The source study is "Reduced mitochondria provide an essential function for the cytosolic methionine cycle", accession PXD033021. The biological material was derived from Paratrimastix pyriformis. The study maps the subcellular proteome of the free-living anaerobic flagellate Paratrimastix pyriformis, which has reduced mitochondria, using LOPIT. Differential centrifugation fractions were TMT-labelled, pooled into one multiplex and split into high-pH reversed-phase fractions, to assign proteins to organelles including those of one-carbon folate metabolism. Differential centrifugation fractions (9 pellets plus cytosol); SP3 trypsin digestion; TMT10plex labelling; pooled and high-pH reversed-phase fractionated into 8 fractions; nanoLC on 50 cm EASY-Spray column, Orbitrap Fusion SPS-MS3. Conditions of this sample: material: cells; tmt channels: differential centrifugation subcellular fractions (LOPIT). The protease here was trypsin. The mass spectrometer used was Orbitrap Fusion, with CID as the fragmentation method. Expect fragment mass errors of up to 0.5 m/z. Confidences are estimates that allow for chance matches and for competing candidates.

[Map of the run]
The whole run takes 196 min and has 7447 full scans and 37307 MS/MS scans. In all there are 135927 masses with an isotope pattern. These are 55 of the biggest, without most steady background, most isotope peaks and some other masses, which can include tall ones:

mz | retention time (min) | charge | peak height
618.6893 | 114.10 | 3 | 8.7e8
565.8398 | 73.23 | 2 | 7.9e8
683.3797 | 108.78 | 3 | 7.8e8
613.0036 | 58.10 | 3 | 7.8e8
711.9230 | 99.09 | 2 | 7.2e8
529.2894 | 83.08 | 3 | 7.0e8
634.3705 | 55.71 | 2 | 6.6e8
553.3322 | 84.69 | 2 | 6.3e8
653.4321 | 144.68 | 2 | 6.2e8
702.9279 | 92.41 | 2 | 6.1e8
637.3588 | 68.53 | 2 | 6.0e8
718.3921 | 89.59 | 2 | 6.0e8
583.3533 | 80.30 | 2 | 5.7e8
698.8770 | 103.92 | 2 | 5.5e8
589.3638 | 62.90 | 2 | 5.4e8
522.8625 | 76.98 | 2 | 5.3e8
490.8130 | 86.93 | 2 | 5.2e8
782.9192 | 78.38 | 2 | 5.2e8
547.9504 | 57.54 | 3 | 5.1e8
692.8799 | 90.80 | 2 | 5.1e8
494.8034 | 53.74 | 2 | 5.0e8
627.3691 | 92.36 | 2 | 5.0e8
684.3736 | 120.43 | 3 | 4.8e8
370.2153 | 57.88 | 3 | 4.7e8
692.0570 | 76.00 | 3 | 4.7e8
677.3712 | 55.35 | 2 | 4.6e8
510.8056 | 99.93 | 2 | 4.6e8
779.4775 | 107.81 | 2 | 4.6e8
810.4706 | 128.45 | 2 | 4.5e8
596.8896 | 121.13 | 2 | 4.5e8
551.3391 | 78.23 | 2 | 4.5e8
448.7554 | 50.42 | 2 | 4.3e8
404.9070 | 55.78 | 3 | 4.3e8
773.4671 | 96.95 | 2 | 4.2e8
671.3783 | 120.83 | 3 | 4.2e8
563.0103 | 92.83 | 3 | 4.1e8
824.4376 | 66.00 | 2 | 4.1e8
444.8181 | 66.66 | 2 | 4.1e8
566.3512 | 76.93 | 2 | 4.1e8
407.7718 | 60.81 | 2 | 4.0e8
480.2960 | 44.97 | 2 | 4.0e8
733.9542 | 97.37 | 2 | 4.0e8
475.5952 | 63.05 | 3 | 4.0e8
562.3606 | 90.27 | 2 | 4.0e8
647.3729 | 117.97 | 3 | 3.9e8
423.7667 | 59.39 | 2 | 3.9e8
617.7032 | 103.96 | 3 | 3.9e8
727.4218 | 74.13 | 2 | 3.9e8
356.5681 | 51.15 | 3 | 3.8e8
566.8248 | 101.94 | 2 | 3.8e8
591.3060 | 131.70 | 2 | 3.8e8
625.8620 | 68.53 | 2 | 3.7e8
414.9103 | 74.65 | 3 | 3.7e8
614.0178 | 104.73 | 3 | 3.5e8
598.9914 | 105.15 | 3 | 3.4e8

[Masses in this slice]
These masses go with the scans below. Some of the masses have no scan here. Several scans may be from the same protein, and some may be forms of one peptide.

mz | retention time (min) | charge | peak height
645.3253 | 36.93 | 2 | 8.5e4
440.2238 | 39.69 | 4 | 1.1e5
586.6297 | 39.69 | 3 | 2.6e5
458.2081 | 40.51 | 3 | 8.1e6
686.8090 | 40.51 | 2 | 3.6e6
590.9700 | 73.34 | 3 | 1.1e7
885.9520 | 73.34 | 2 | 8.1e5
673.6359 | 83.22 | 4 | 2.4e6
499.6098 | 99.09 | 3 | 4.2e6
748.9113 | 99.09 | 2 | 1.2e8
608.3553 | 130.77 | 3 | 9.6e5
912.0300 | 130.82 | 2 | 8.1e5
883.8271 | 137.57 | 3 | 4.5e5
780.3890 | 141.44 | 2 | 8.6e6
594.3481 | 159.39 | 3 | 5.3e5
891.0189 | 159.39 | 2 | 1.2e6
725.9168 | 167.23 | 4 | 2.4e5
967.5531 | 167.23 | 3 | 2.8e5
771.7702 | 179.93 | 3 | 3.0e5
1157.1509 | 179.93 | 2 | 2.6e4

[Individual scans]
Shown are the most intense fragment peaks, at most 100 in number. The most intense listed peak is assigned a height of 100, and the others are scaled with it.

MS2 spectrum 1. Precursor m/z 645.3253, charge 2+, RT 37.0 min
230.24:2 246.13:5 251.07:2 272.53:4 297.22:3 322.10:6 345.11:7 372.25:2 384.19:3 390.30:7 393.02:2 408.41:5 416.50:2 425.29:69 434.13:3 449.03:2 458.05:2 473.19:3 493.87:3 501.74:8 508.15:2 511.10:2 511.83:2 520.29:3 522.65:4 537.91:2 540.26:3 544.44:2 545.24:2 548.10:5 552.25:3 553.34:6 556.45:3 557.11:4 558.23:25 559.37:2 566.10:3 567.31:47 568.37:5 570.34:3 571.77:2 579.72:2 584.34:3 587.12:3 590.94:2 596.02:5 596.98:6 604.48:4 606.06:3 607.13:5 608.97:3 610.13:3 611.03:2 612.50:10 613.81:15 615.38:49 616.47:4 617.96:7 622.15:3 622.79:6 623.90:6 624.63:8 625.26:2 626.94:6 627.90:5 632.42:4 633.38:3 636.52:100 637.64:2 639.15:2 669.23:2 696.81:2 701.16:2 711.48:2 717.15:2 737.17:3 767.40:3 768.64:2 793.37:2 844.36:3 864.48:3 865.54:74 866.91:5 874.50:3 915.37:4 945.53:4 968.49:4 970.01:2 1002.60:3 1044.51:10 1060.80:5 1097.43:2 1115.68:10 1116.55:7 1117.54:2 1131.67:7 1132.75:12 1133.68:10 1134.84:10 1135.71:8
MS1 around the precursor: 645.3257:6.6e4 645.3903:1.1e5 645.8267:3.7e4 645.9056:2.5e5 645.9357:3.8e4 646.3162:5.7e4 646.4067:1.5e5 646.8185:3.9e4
Top hit: (tmt)-DAHSGFAEAR
Conf.: 0.70
Not ruled out: anything else 0.30
Interpreted peaks: 246.13 = y2+, 345.11 = b1+, 553.34 = b3+, 558.23 = b9++, 612.50 = a4+, 632.42 = y6-H2O+, 636.52 = precursor-H2O++, 844.36 = b6+, 874.50 = y8+, 915.37 = b7+, 945.53 = y9+, 1044.51 = b8+, 1115.68 = b9+, 1116.55 = b9+ isotope

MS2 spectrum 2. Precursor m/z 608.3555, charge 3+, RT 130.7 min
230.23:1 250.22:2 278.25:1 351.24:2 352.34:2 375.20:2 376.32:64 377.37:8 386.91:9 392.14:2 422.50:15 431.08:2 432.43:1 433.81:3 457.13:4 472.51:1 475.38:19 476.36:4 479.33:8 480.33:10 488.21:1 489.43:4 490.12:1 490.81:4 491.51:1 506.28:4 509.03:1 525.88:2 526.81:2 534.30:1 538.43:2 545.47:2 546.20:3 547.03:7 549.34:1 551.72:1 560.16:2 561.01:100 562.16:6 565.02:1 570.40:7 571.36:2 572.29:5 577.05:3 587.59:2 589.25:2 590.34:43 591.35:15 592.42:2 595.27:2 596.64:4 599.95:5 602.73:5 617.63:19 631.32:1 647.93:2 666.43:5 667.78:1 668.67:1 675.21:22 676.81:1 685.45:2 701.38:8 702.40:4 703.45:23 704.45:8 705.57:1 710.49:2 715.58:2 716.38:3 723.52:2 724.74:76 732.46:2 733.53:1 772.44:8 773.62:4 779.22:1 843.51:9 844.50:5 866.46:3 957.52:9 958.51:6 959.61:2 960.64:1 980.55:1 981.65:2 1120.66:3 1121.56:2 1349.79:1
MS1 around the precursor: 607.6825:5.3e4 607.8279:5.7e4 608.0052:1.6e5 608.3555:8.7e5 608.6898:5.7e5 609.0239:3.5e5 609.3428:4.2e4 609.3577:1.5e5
Top hit: (tmt)-NLIMAANYLDVK(tmt)
Conf.: 0.99
Interpreted peaks: 376.32 = y1+, 377.37 = y1+ isotope, 386.91 = b5++, 422.50 = b6++, 433.81 = y5++, 475.38 = y2+, 476.36 = y2+ isotope, 479.33 = b7++, 490.81 = y6++, 561.01 = b8++, 570.40 = b3+, 571.36 = b3+ isotope, 572.29 = y3-H2O+, 590.34 = y3+, 591.35 = y3+ isotope, 617.63 = b9++, 675.21 = b10++ or y10-H2O++, 701.38 = b4+, 702.40 = b4+ isotope, 703.45 = y4+, 704.45 = y4+ isotope, 715.58 = b11-H2O++, 724.74 = b11++, 772.44 = b5+, 773.62 = b5+ isotope, 843.51 = b6+, 844.50 = b6+ isotope, 866.46 = y5+, 957.52 = b7+, 958.51 = b7+ isotope, 980.55 = y6+, 1120.66 = b8+, 1121.56 = b8+ isotope

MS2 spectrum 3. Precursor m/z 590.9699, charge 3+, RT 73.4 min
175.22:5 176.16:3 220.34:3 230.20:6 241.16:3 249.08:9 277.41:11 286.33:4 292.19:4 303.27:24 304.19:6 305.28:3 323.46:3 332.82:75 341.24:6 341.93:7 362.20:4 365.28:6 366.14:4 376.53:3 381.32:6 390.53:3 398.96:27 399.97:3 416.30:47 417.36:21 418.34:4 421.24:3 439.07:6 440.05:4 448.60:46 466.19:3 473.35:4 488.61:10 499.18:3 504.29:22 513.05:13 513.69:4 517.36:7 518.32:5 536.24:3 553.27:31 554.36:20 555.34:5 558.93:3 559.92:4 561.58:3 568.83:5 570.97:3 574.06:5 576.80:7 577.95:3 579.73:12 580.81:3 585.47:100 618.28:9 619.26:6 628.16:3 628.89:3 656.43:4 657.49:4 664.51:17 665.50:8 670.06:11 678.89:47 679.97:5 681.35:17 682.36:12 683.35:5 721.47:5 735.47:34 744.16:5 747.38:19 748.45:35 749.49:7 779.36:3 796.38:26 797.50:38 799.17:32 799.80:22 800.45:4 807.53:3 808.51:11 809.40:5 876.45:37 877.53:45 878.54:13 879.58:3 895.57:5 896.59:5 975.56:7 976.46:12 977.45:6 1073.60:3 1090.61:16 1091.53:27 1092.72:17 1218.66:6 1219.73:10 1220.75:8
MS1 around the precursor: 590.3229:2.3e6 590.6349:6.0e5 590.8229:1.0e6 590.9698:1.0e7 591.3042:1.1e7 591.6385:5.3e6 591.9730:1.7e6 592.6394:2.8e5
Top hit: (tmt)-WTTEEVDQHLQR
Conf.: 0.99
Interpreted peaks: 175.22 = y1+, 277.41 = y4++, 303.27 = y2+, 398.96 = y6++, 416.30 = y3+ or b1+, 448.60 = y7++, 488.61 = b6++, 513.05 = y8++, 517.36 = b2+, 553.27 = y4+, 618.28 = b3+, 681.35 = y5+, 747.38 = b4+, 796.38 = y6+, 799.17 = b11++, 876.45 = b5+, 895.57 = y7+, 975.56 = b6+, 1090.61 = b7+, 1218.66 = b8+

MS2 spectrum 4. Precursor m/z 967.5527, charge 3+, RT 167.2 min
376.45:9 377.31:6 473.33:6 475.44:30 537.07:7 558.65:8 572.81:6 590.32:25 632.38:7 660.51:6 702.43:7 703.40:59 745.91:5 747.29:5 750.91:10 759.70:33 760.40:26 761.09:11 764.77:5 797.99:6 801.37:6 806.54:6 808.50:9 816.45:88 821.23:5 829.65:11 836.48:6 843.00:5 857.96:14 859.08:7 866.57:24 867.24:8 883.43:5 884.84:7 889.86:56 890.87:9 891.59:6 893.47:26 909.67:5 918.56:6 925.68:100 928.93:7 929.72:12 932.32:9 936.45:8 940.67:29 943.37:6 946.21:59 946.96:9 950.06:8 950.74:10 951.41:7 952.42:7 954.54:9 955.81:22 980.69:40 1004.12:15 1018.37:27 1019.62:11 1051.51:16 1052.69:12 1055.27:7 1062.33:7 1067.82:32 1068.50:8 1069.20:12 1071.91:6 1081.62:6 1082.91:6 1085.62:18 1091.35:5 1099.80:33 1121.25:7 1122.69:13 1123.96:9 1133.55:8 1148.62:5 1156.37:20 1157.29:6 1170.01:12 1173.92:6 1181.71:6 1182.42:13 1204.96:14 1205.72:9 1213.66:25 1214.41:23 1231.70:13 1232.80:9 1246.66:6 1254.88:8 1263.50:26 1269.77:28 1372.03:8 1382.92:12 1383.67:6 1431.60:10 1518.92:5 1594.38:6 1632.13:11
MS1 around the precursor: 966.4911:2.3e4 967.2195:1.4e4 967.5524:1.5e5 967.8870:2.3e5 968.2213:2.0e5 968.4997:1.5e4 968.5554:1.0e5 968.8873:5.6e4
Compared with scan 2, the neutral mass is about 1077.59 Da heavier. Shared peaks include that scan's y1+, y2+, y3+, y4+, y5+ and y6+. Moved by the same mass, divided by the ion's charge: scan 2's b5++ to 925.68 (b12++ here), b7++ to 1018.37 (b14++ here), b8++ to 1099.80 (b15++ here), b9++ to 1156.37 (b16++ here), b11++ to 1263.50 (b18++ here).
Top hit: (tmt)-VDK(tmt)ETLFNLIM(ox)AANYLDVK(tmt)
Conf.: 0.99
Interpreted peaks: 376.45 = y1+, 475.44 = y2+, 590.32 = y3+, 703.40 = y4+, 759.70 = b9++, 801.37 = b3+, 816.45 = b10++, 866.57 = y5+, 889.86 = b11++, 925.68 = b12++, 980.69 = y6+, 1018.37 = b14++, 1051.51 = y7+, 1052.69 = y7+ isotope, 1099.80 = b15++, 1122.69 = y8+, 1156.37 = b16++, 1204.96 = b17-H2O++, 1213.66 = b17++, 1263.50 = b18++, 1269.77 = y9+, 1382.92 = y10+, 1518.92 = b9+, 1632.13 = b10+

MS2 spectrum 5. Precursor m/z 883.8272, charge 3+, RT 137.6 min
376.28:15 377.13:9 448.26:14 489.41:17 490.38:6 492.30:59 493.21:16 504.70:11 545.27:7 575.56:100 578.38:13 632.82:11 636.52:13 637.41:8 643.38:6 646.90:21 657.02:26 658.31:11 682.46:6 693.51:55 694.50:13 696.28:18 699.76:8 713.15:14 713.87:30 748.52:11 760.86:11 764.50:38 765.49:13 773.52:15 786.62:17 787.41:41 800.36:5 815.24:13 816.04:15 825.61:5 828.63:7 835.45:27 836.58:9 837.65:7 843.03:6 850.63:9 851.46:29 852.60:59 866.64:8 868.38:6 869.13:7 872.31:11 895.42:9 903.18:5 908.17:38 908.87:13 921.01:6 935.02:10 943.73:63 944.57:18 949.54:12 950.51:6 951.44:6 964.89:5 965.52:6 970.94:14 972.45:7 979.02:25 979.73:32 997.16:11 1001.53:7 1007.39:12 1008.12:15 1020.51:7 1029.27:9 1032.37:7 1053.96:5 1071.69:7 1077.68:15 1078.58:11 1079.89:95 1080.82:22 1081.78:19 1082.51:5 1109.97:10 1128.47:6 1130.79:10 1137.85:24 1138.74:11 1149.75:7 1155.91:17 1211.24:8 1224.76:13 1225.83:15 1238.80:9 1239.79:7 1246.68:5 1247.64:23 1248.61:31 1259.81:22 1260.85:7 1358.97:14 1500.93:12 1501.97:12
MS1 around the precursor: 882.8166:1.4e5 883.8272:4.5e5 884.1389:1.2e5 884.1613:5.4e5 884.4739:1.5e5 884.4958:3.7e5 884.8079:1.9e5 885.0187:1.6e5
Top hit: (tmt)-FN(deam)K(tmt)GQDYLFGANAAGFLK(tmt)
Conf.: 0.95
Interpreted peaks: 376.28 = y1+, 489.41 = y2+, 490.38 = y2+ isotope, 492.30 = b2+, 493.21 = b2+ isotope, 575.56 = b6++, 636.52 = y3+, 657.02 = b7++, 693.51 = y4+, 694.50 = y4+ isotope, 713.87 = b8++, 764.50 = y5+, 765.49 = y5+ isotope, 787.41 = b9++, 835.45 = y6+, 836.58 = y6+ isotope, 851.46 = b11++, 908.17 = b12++, 943.73 = b13++, 949.54 = y7+, 950.51 = y7+ isotope, 979.02 = b14++, 1020.51 = y8+, 1077.68 = y9+, 1078.58 = y9+ isotope, 1079.89 = y16++, 1137.85 = b17++, 1149.75 = b6+, 1224.76 = y10+, 1500.93 = y12+, 1501.97 = y12+ isotope

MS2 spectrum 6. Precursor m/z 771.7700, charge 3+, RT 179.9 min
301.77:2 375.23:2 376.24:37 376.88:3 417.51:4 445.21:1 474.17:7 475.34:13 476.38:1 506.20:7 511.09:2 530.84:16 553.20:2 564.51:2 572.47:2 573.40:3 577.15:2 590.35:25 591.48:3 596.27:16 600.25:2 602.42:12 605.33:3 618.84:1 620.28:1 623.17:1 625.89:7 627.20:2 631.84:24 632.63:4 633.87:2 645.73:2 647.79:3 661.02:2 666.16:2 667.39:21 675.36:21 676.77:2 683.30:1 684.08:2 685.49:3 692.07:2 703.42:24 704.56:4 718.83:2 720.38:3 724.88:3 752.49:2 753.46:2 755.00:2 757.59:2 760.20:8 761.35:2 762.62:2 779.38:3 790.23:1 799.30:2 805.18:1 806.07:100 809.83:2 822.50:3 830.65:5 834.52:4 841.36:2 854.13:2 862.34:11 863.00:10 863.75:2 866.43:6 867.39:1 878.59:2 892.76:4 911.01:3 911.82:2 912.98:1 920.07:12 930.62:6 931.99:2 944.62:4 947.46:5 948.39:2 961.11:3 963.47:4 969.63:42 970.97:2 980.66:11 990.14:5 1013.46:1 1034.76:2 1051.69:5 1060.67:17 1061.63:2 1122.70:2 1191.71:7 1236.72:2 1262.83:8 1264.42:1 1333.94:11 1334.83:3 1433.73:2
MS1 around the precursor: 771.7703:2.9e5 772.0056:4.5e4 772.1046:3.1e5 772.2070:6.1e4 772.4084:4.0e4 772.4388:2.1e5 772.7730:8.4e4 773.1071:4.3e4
Compared with scan 2, the neutral mass is about 490.24 Da heavier. The peaks in common include scan 2's y1+, y2+, y3+, y4+, y5+ and y6+. Moved by the same mass, divided by the ion's charge: that scan's b3+ to 1060.67 (b7+ here), b4+ to 1191.71 (b8+ here), b5+ to 1262.83 (b9+ here), b5++ to 631.84 (b9++ here), b6+ to 1333.94 (b10+ here).
Top hit: (tmt)-ETLFNLIMAANYLDVK(tmt)
Conf.: 0.99
Interpreted peaks: 376.24 = y1+, 475.34 = y2+, 476.38 = y2+ isotope, 530.84 = b7++, 590.35 = y3+, 591.48 = y3+ isotope, 596.27 = b8++, 631.84 = b9++, 667.39 = b10++, 675.36 = y10-NH3++ or y10-H2O++, 685.49 = y4-H2O+, 703.42 = y4+, 704.56 = y4+ isotope, 720.38 = b4+, 806.07 = b12++, 834.52 = b5+, 862.34 = b13++ or y13-H2O++, 866.43 = y5+, 867.39 = y5+ isotope, 911.01 = b14-H2O++, 920.07 = b14++, 930.62 = b6-NH3+, 947.46 = b6+, 948.39 = b6+ isotope, 963.47 = y6-NH3+, 969.63 = b15++, 980.66 = y6+, 1051.69 = y7+, 1060.67 = b7+, 1061.63 = b7+ isotope, 1191.71 = b8+, 1262.83 = b9+, 1333.94 = b10+, 1334.83 = b10+ isotope

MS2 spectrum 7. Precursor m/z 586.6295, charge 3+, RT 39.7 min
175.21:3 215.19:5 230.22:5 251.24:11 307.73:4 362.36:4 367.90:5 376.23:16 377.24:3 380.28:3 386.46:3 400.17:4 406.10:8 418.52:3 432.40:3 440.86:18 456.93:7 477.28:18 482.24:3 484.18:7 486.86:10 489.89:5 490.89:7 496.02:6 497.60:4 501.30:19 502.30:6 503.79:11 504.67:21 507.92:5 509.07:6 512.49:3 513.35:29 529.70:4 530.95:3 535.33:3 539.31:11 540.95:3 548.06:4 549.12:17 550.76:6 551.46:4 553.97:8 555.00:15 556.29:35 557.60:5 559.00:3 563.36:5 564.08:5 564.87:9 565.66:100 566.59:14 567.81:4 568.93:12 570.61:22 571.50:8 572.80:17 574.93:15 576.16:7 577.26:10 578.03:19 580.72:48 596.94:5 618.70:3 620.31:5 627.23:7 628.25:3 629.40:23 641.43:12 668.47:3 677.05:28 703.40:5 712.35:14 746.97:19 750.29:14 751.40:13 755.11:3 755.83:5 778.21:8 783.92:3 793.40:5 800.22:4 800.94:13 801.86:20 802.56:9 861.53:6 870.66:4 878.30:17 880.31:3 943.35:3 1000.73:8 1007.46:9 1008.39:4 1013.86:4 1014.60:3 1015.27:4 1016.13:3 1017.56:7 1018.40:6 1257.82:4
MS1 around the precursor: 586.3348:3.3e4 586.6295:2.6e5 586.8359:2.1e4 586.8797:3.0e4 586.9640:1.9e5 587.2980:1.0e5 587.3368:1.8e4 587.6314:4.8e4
Top hit: (tmt)-RDIHEQC(cam)LAAC(cam)R
Conf.: 0.99
Interpreted peaks: 175.21 = y1+, 251.24 = b2++, 406.10 = y3+, 440.86 = b5++, 477.28 = y4+, 501.30 = b2+, 502.30 = b2+ isotope, 504.67 = b6++ or y8++, 572.80 = y9++, 580.72 = precursor-H2O+++, 629.40 = y10++, 641.43 = b8++, 677.05 = b9++, 712.35 = b10++, 750.29 = y6+, 878.30 = y7+, 1007.46 = y8+

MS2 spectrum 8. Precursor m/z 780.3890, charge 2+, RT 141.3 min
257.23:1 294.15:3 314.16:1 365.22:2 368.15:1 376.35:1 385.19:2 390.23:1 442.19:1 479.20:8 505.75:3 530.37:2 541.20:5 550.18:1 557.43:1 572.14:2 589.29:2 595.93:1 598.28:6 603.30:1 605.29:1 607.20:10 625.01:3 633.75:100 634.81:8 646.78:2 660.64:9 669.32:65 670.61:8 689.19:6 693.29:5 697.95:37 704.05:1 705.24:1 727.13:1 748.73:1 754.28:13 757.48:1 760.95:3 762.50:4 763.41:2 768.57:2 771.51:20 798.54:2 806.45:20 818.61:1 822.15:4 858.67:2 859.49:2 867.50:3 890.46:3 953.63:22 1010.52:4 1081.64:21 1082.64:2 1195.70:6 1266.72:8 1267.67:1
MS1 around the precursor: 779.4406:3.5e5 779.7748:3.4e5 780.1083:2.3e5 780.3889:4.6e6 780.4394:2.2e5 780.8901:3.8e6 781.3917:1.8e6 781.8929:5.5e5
Top hit: (tmt)-GQDYLFGANAAGF
Conf.: 0.99
Interpreted peaks: 294.15 = y3+, 365.22 = y4+, 479.20 = y5+, 607.20 = y7+, 693.29 = b4+, 754.28 = y8+, 771.51 = precursor-H2O++, 806.45 = b5+, 867.50 = y9+, 953.63 = b6+, 1010.52 = b7+, 1081.64 = b8+, 1082.64 = b8+ isotope, 1195.70 = b9+, 1266.72 = b10+, 1267.67 = b10+ isotope

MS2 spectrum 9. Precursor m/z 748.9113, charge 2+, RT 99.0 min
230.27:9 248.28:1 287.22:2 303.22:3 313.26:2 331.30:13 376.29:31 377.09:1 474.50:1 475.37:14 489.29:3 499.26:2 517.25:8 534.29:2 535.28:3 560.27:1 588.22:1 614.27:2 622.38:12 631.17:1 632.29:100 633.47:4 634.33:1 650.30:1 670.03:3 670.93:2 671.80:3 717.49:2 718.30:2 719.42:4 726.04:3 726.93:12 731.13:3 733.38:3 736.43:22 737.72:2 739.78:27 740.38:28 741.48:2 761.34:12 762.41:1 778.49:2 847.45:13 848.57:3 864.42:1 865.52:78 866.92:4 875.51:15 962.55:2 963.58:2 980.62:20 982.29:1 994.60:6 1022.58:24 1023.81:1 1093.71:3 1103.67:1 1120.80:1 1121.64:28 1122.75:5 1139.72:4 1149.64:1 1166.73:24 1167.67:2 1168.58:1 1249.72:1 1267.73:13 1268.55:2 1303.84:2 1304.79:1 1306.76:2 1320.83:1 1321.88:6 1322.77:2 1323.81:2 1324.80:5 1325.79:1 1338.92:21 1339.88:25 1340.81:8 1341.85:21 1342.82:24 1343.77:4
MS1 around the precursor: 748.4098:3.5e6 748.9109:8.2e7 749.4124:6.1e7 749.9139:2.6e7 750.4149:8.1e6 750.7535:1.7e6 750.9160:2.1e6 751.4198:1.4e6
Top hit: (tmt)-TWDENFVK(tmt)
Conf.: 0.99
Interpreted peaks: 303.22 = a1+, 331.30 = b1+, 376.29 = y1+, 475.37 = y2+, 489.29 = a2+, 499.26 = b2-H2O+, 517.25 = b2+, 622.38 = y3+, 632.29 = b3+, 633.47 = b3+ isotope, 719.42 = y4-NH3+, 733.38 = a4+, 736.43 = y4+, 739.78 = precursor-H2O++, 761.34 = b4+, 762.41 = b4+ isotope, 847.45 = y5-H2O+ or a5+, 865.52 = y5+, 875.51 = b5+, 963.58 = y6-NH3+, 980.62 = y6+, 994.60 = a6+, 1022.58 = b6+, 1121.64 = b7+, 1122.75 = b7+ isotope, 1166.73 = y7+, 1167.67 = y7+ isotope

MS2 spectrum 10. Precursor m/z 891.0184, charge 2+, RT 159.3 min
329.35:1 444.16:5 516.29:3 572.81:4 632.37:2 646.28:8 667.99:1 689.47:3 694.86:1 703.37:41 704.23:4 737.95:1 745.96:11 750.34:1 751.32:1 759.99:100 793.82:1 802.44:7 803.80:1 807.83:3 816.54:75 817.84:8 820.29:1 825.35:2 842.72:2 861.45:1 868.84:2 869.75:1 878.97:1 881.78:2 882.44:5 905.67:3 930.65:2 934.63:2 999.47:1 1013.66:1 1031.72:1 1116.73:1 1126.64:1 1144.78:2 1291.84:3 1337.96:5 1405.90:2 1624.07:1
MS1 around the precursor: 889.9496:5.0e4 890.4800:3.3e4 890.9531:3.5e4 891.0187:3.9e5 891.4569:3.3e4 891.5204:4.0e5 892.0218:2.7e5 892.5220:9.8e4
Relative to scan 4, the neutral mass is about 1119.61 Da lighter. Shared peaks include scan 4's b9++ and b10++. Shifted by that mass, divided by the ion's charge: scan 4's b18++ to 703.37 (b8++ here).
Top hit: (tmt)-VDK(tmt)ETLFNLIM
Conf.: 0.99
Interpreted peaks: 329.35 = b1+, 516.29 = b5++, 703.37 = b8++, 759.99 = b9++, 816.54 = b10++, 930.65 = b4+, 1013.66 = b5-H2O+, 1031.72 = b5+, 1144.78 = b6+, 1291.84 = b7+, 1337.96 = y9+, 1405.90 = b8+

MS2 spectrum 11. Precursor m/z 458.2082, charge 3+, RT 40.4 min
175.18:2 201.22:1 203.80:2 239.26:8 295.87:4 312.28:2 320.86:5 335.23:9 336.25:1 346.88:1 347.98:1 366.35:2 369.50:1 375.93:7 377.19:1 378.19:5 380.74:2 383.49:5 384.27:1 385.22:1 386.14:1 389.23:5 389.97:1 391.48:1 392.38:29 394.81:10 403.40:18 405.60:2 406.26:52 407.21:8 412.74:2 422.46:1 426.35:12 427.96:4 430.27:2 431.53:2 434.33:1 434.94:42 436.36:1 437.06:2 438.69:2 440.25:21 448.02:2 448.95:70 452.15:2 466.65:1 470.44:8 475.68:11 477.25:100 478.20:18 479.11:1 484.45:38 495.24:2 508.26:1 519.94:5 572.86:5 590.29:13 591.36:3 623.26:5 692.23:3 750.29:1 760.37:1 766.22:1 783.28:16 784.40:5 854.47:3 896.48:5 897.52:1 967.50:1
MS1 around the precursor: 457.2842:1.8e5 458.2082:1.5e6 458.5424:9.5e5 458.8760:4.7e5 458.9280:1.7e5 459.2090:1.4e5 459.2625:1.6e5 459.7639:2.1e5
Relative to scan 7, this peptide measures about 385.26 Da lighter. Recurring here: scan 7's y3+, y4+ and y9++. Shifted by that mass, divided by the ion's charge: scan 7's b8++ to 448.95 (b7++ here), b9++ to 484.45 (b8++ here), b10++ to 519.94 (b9++ here).
Top hit: DIHEQC(cam)LAAC(cam)R
Conf.: 0.99
Interpreted peaks: 203.80 = y3++, 239.26 = y4++ or b4-H2O++, 295.87 = y5++, 312.28 = b5++, 335.23 = y2+, 375.93 = y6++, 389.23 = y3-NH3+, 392.38 = b6++, 406.26 = y3+, 407.21 = y3+ isotope, 448.95 = b7++, 475.68 = b8-H2O++ or b8-NH3++, 477.25 = y4+, 478.20 = y4+ isotope, 484.45 = b8++, 519.94 = b9++, 572.86 = y9++, 590.29 = y5+, 591.36 = y5+ isotope, 623.26 = b5+, 783.28 = b6+, 784.40 = b6+ isotope, 896.48 = b7+, 897.52 = b7+ isotope

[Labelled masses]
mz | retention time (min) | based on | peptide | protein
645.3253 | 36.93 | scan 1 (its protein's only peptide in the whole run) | (tmt)-DAHSGFAEAR (uncertain) | Methyltransferase type 11 domain-containing protein (A0ABQ8URX0), if the peptide is right (rests on one peptide)
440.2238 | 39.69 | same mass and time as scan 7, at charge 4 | (tmt)-RDIHEQC(cam)LAAC(cam)R | Glutamate dehydrogenase (A0ABQ8UHX7)
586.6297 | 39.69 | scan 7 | (tmt)-RDIHEQC(cam)LAAC(cam)R | Glutamate dehydrogenase (A0ABQ8UHX7)
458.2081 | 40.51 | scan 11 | DIHEQC(cam)LAAC(cam)R | Glutamate dehydrogenase (A0ABQ8UHX7)
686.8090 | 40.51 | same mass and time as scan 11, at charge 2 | DIHEQC(cam)LAAC(cam)R | Glutamate dehydrogenase (A0ABQ8UHX7)
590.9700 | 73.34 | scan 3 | (tmt)-WTTEEVDQHLQR | Glutamate dehydrogenase (A0ABQ8UHX7)
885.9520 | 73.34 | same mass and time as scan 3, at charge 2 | (tmt)-WTTEEVDQHLQR | Glutamate dehydrogenase (A0ABQ8UHX7)
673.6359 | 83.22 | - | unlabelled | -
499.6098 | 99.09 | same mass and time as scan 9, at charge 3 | (tmt)-TWDENFVK(tmt) | WSKP1 protein (A0ABQ8UGE2)
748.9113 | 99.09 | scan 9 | (tmt)-TWDENFVK(tmt) | WSKP1 protein (A0ABQ8UGE2)
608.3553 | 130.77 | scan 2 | (tmt)-NLIMAANYLDVK(tmt) | WSKP1 protein (A0ABQ8UGE2)
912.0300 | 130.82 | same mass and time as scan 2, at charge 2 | (tmt)-NLIMAANYLDVK(tmt) | WSKP1 protein (A0ABQ8UGE2)
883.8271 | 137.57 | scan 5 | (tmt)-FN(deam)K(tmt)GQDYLFGANAAGFLK(tmt) | Glutamate dehydrogenase (A0ABQ8UHX7)
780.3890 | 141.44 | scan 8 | (tmt)-GQDYLFGANAAGF | Glutamate dehydrogenase (A0ABQ8UHX7)
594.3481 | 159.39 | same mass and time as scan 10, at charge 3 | (tmt)-VDK(tmt)ETLFNLIM | WSKP1 protein (A0ABQ8UGE2)
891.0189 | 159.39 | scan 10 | (tmt)-VDK(tmt)ETLFNLIM | WSKP1 protein (A0ABQ8UGE2)
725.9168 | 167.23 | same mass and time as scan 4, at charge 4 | (tmt)-VDK(tmt)ETLFNLIM(ox)AANYLDVK(tmt) | WSKP1 protein (A0ABQ8UGE2)
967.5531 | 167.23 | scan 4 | (tmt)-VDK(tmt)ETLFNLIM(ox)AANYLDVK(tmt) | WSKP1 protein (A0ABQ8UGE2)
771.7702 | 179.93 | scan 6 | (tmt)-ETLFNLIMAANYLDVK(tmt) | WSKP1 protein (A0ABQ8UGE2)
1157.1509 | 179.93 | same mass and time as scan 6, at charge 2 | (tmt)-ETLFNLIMAANYLDVK(tmt) | WSKP1 protein (A0ABQ8UGE2)

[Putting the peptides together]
- Scans 2, 4, 6, 9 and 10: 5 peptides of WSKP1 protein (PAPYR_6007, A0ABQ8UGE2). These scans cover residues 92-118 of its 167 residues.
- Scans 3, 5, 7, 8 and 11: 5 peptides of Glutamate dehydrogenase (PAPYR_6291, A0ABQ8UHX7). These scans cover residues 392-403, 406-417 and 419-436 of its 447 residues.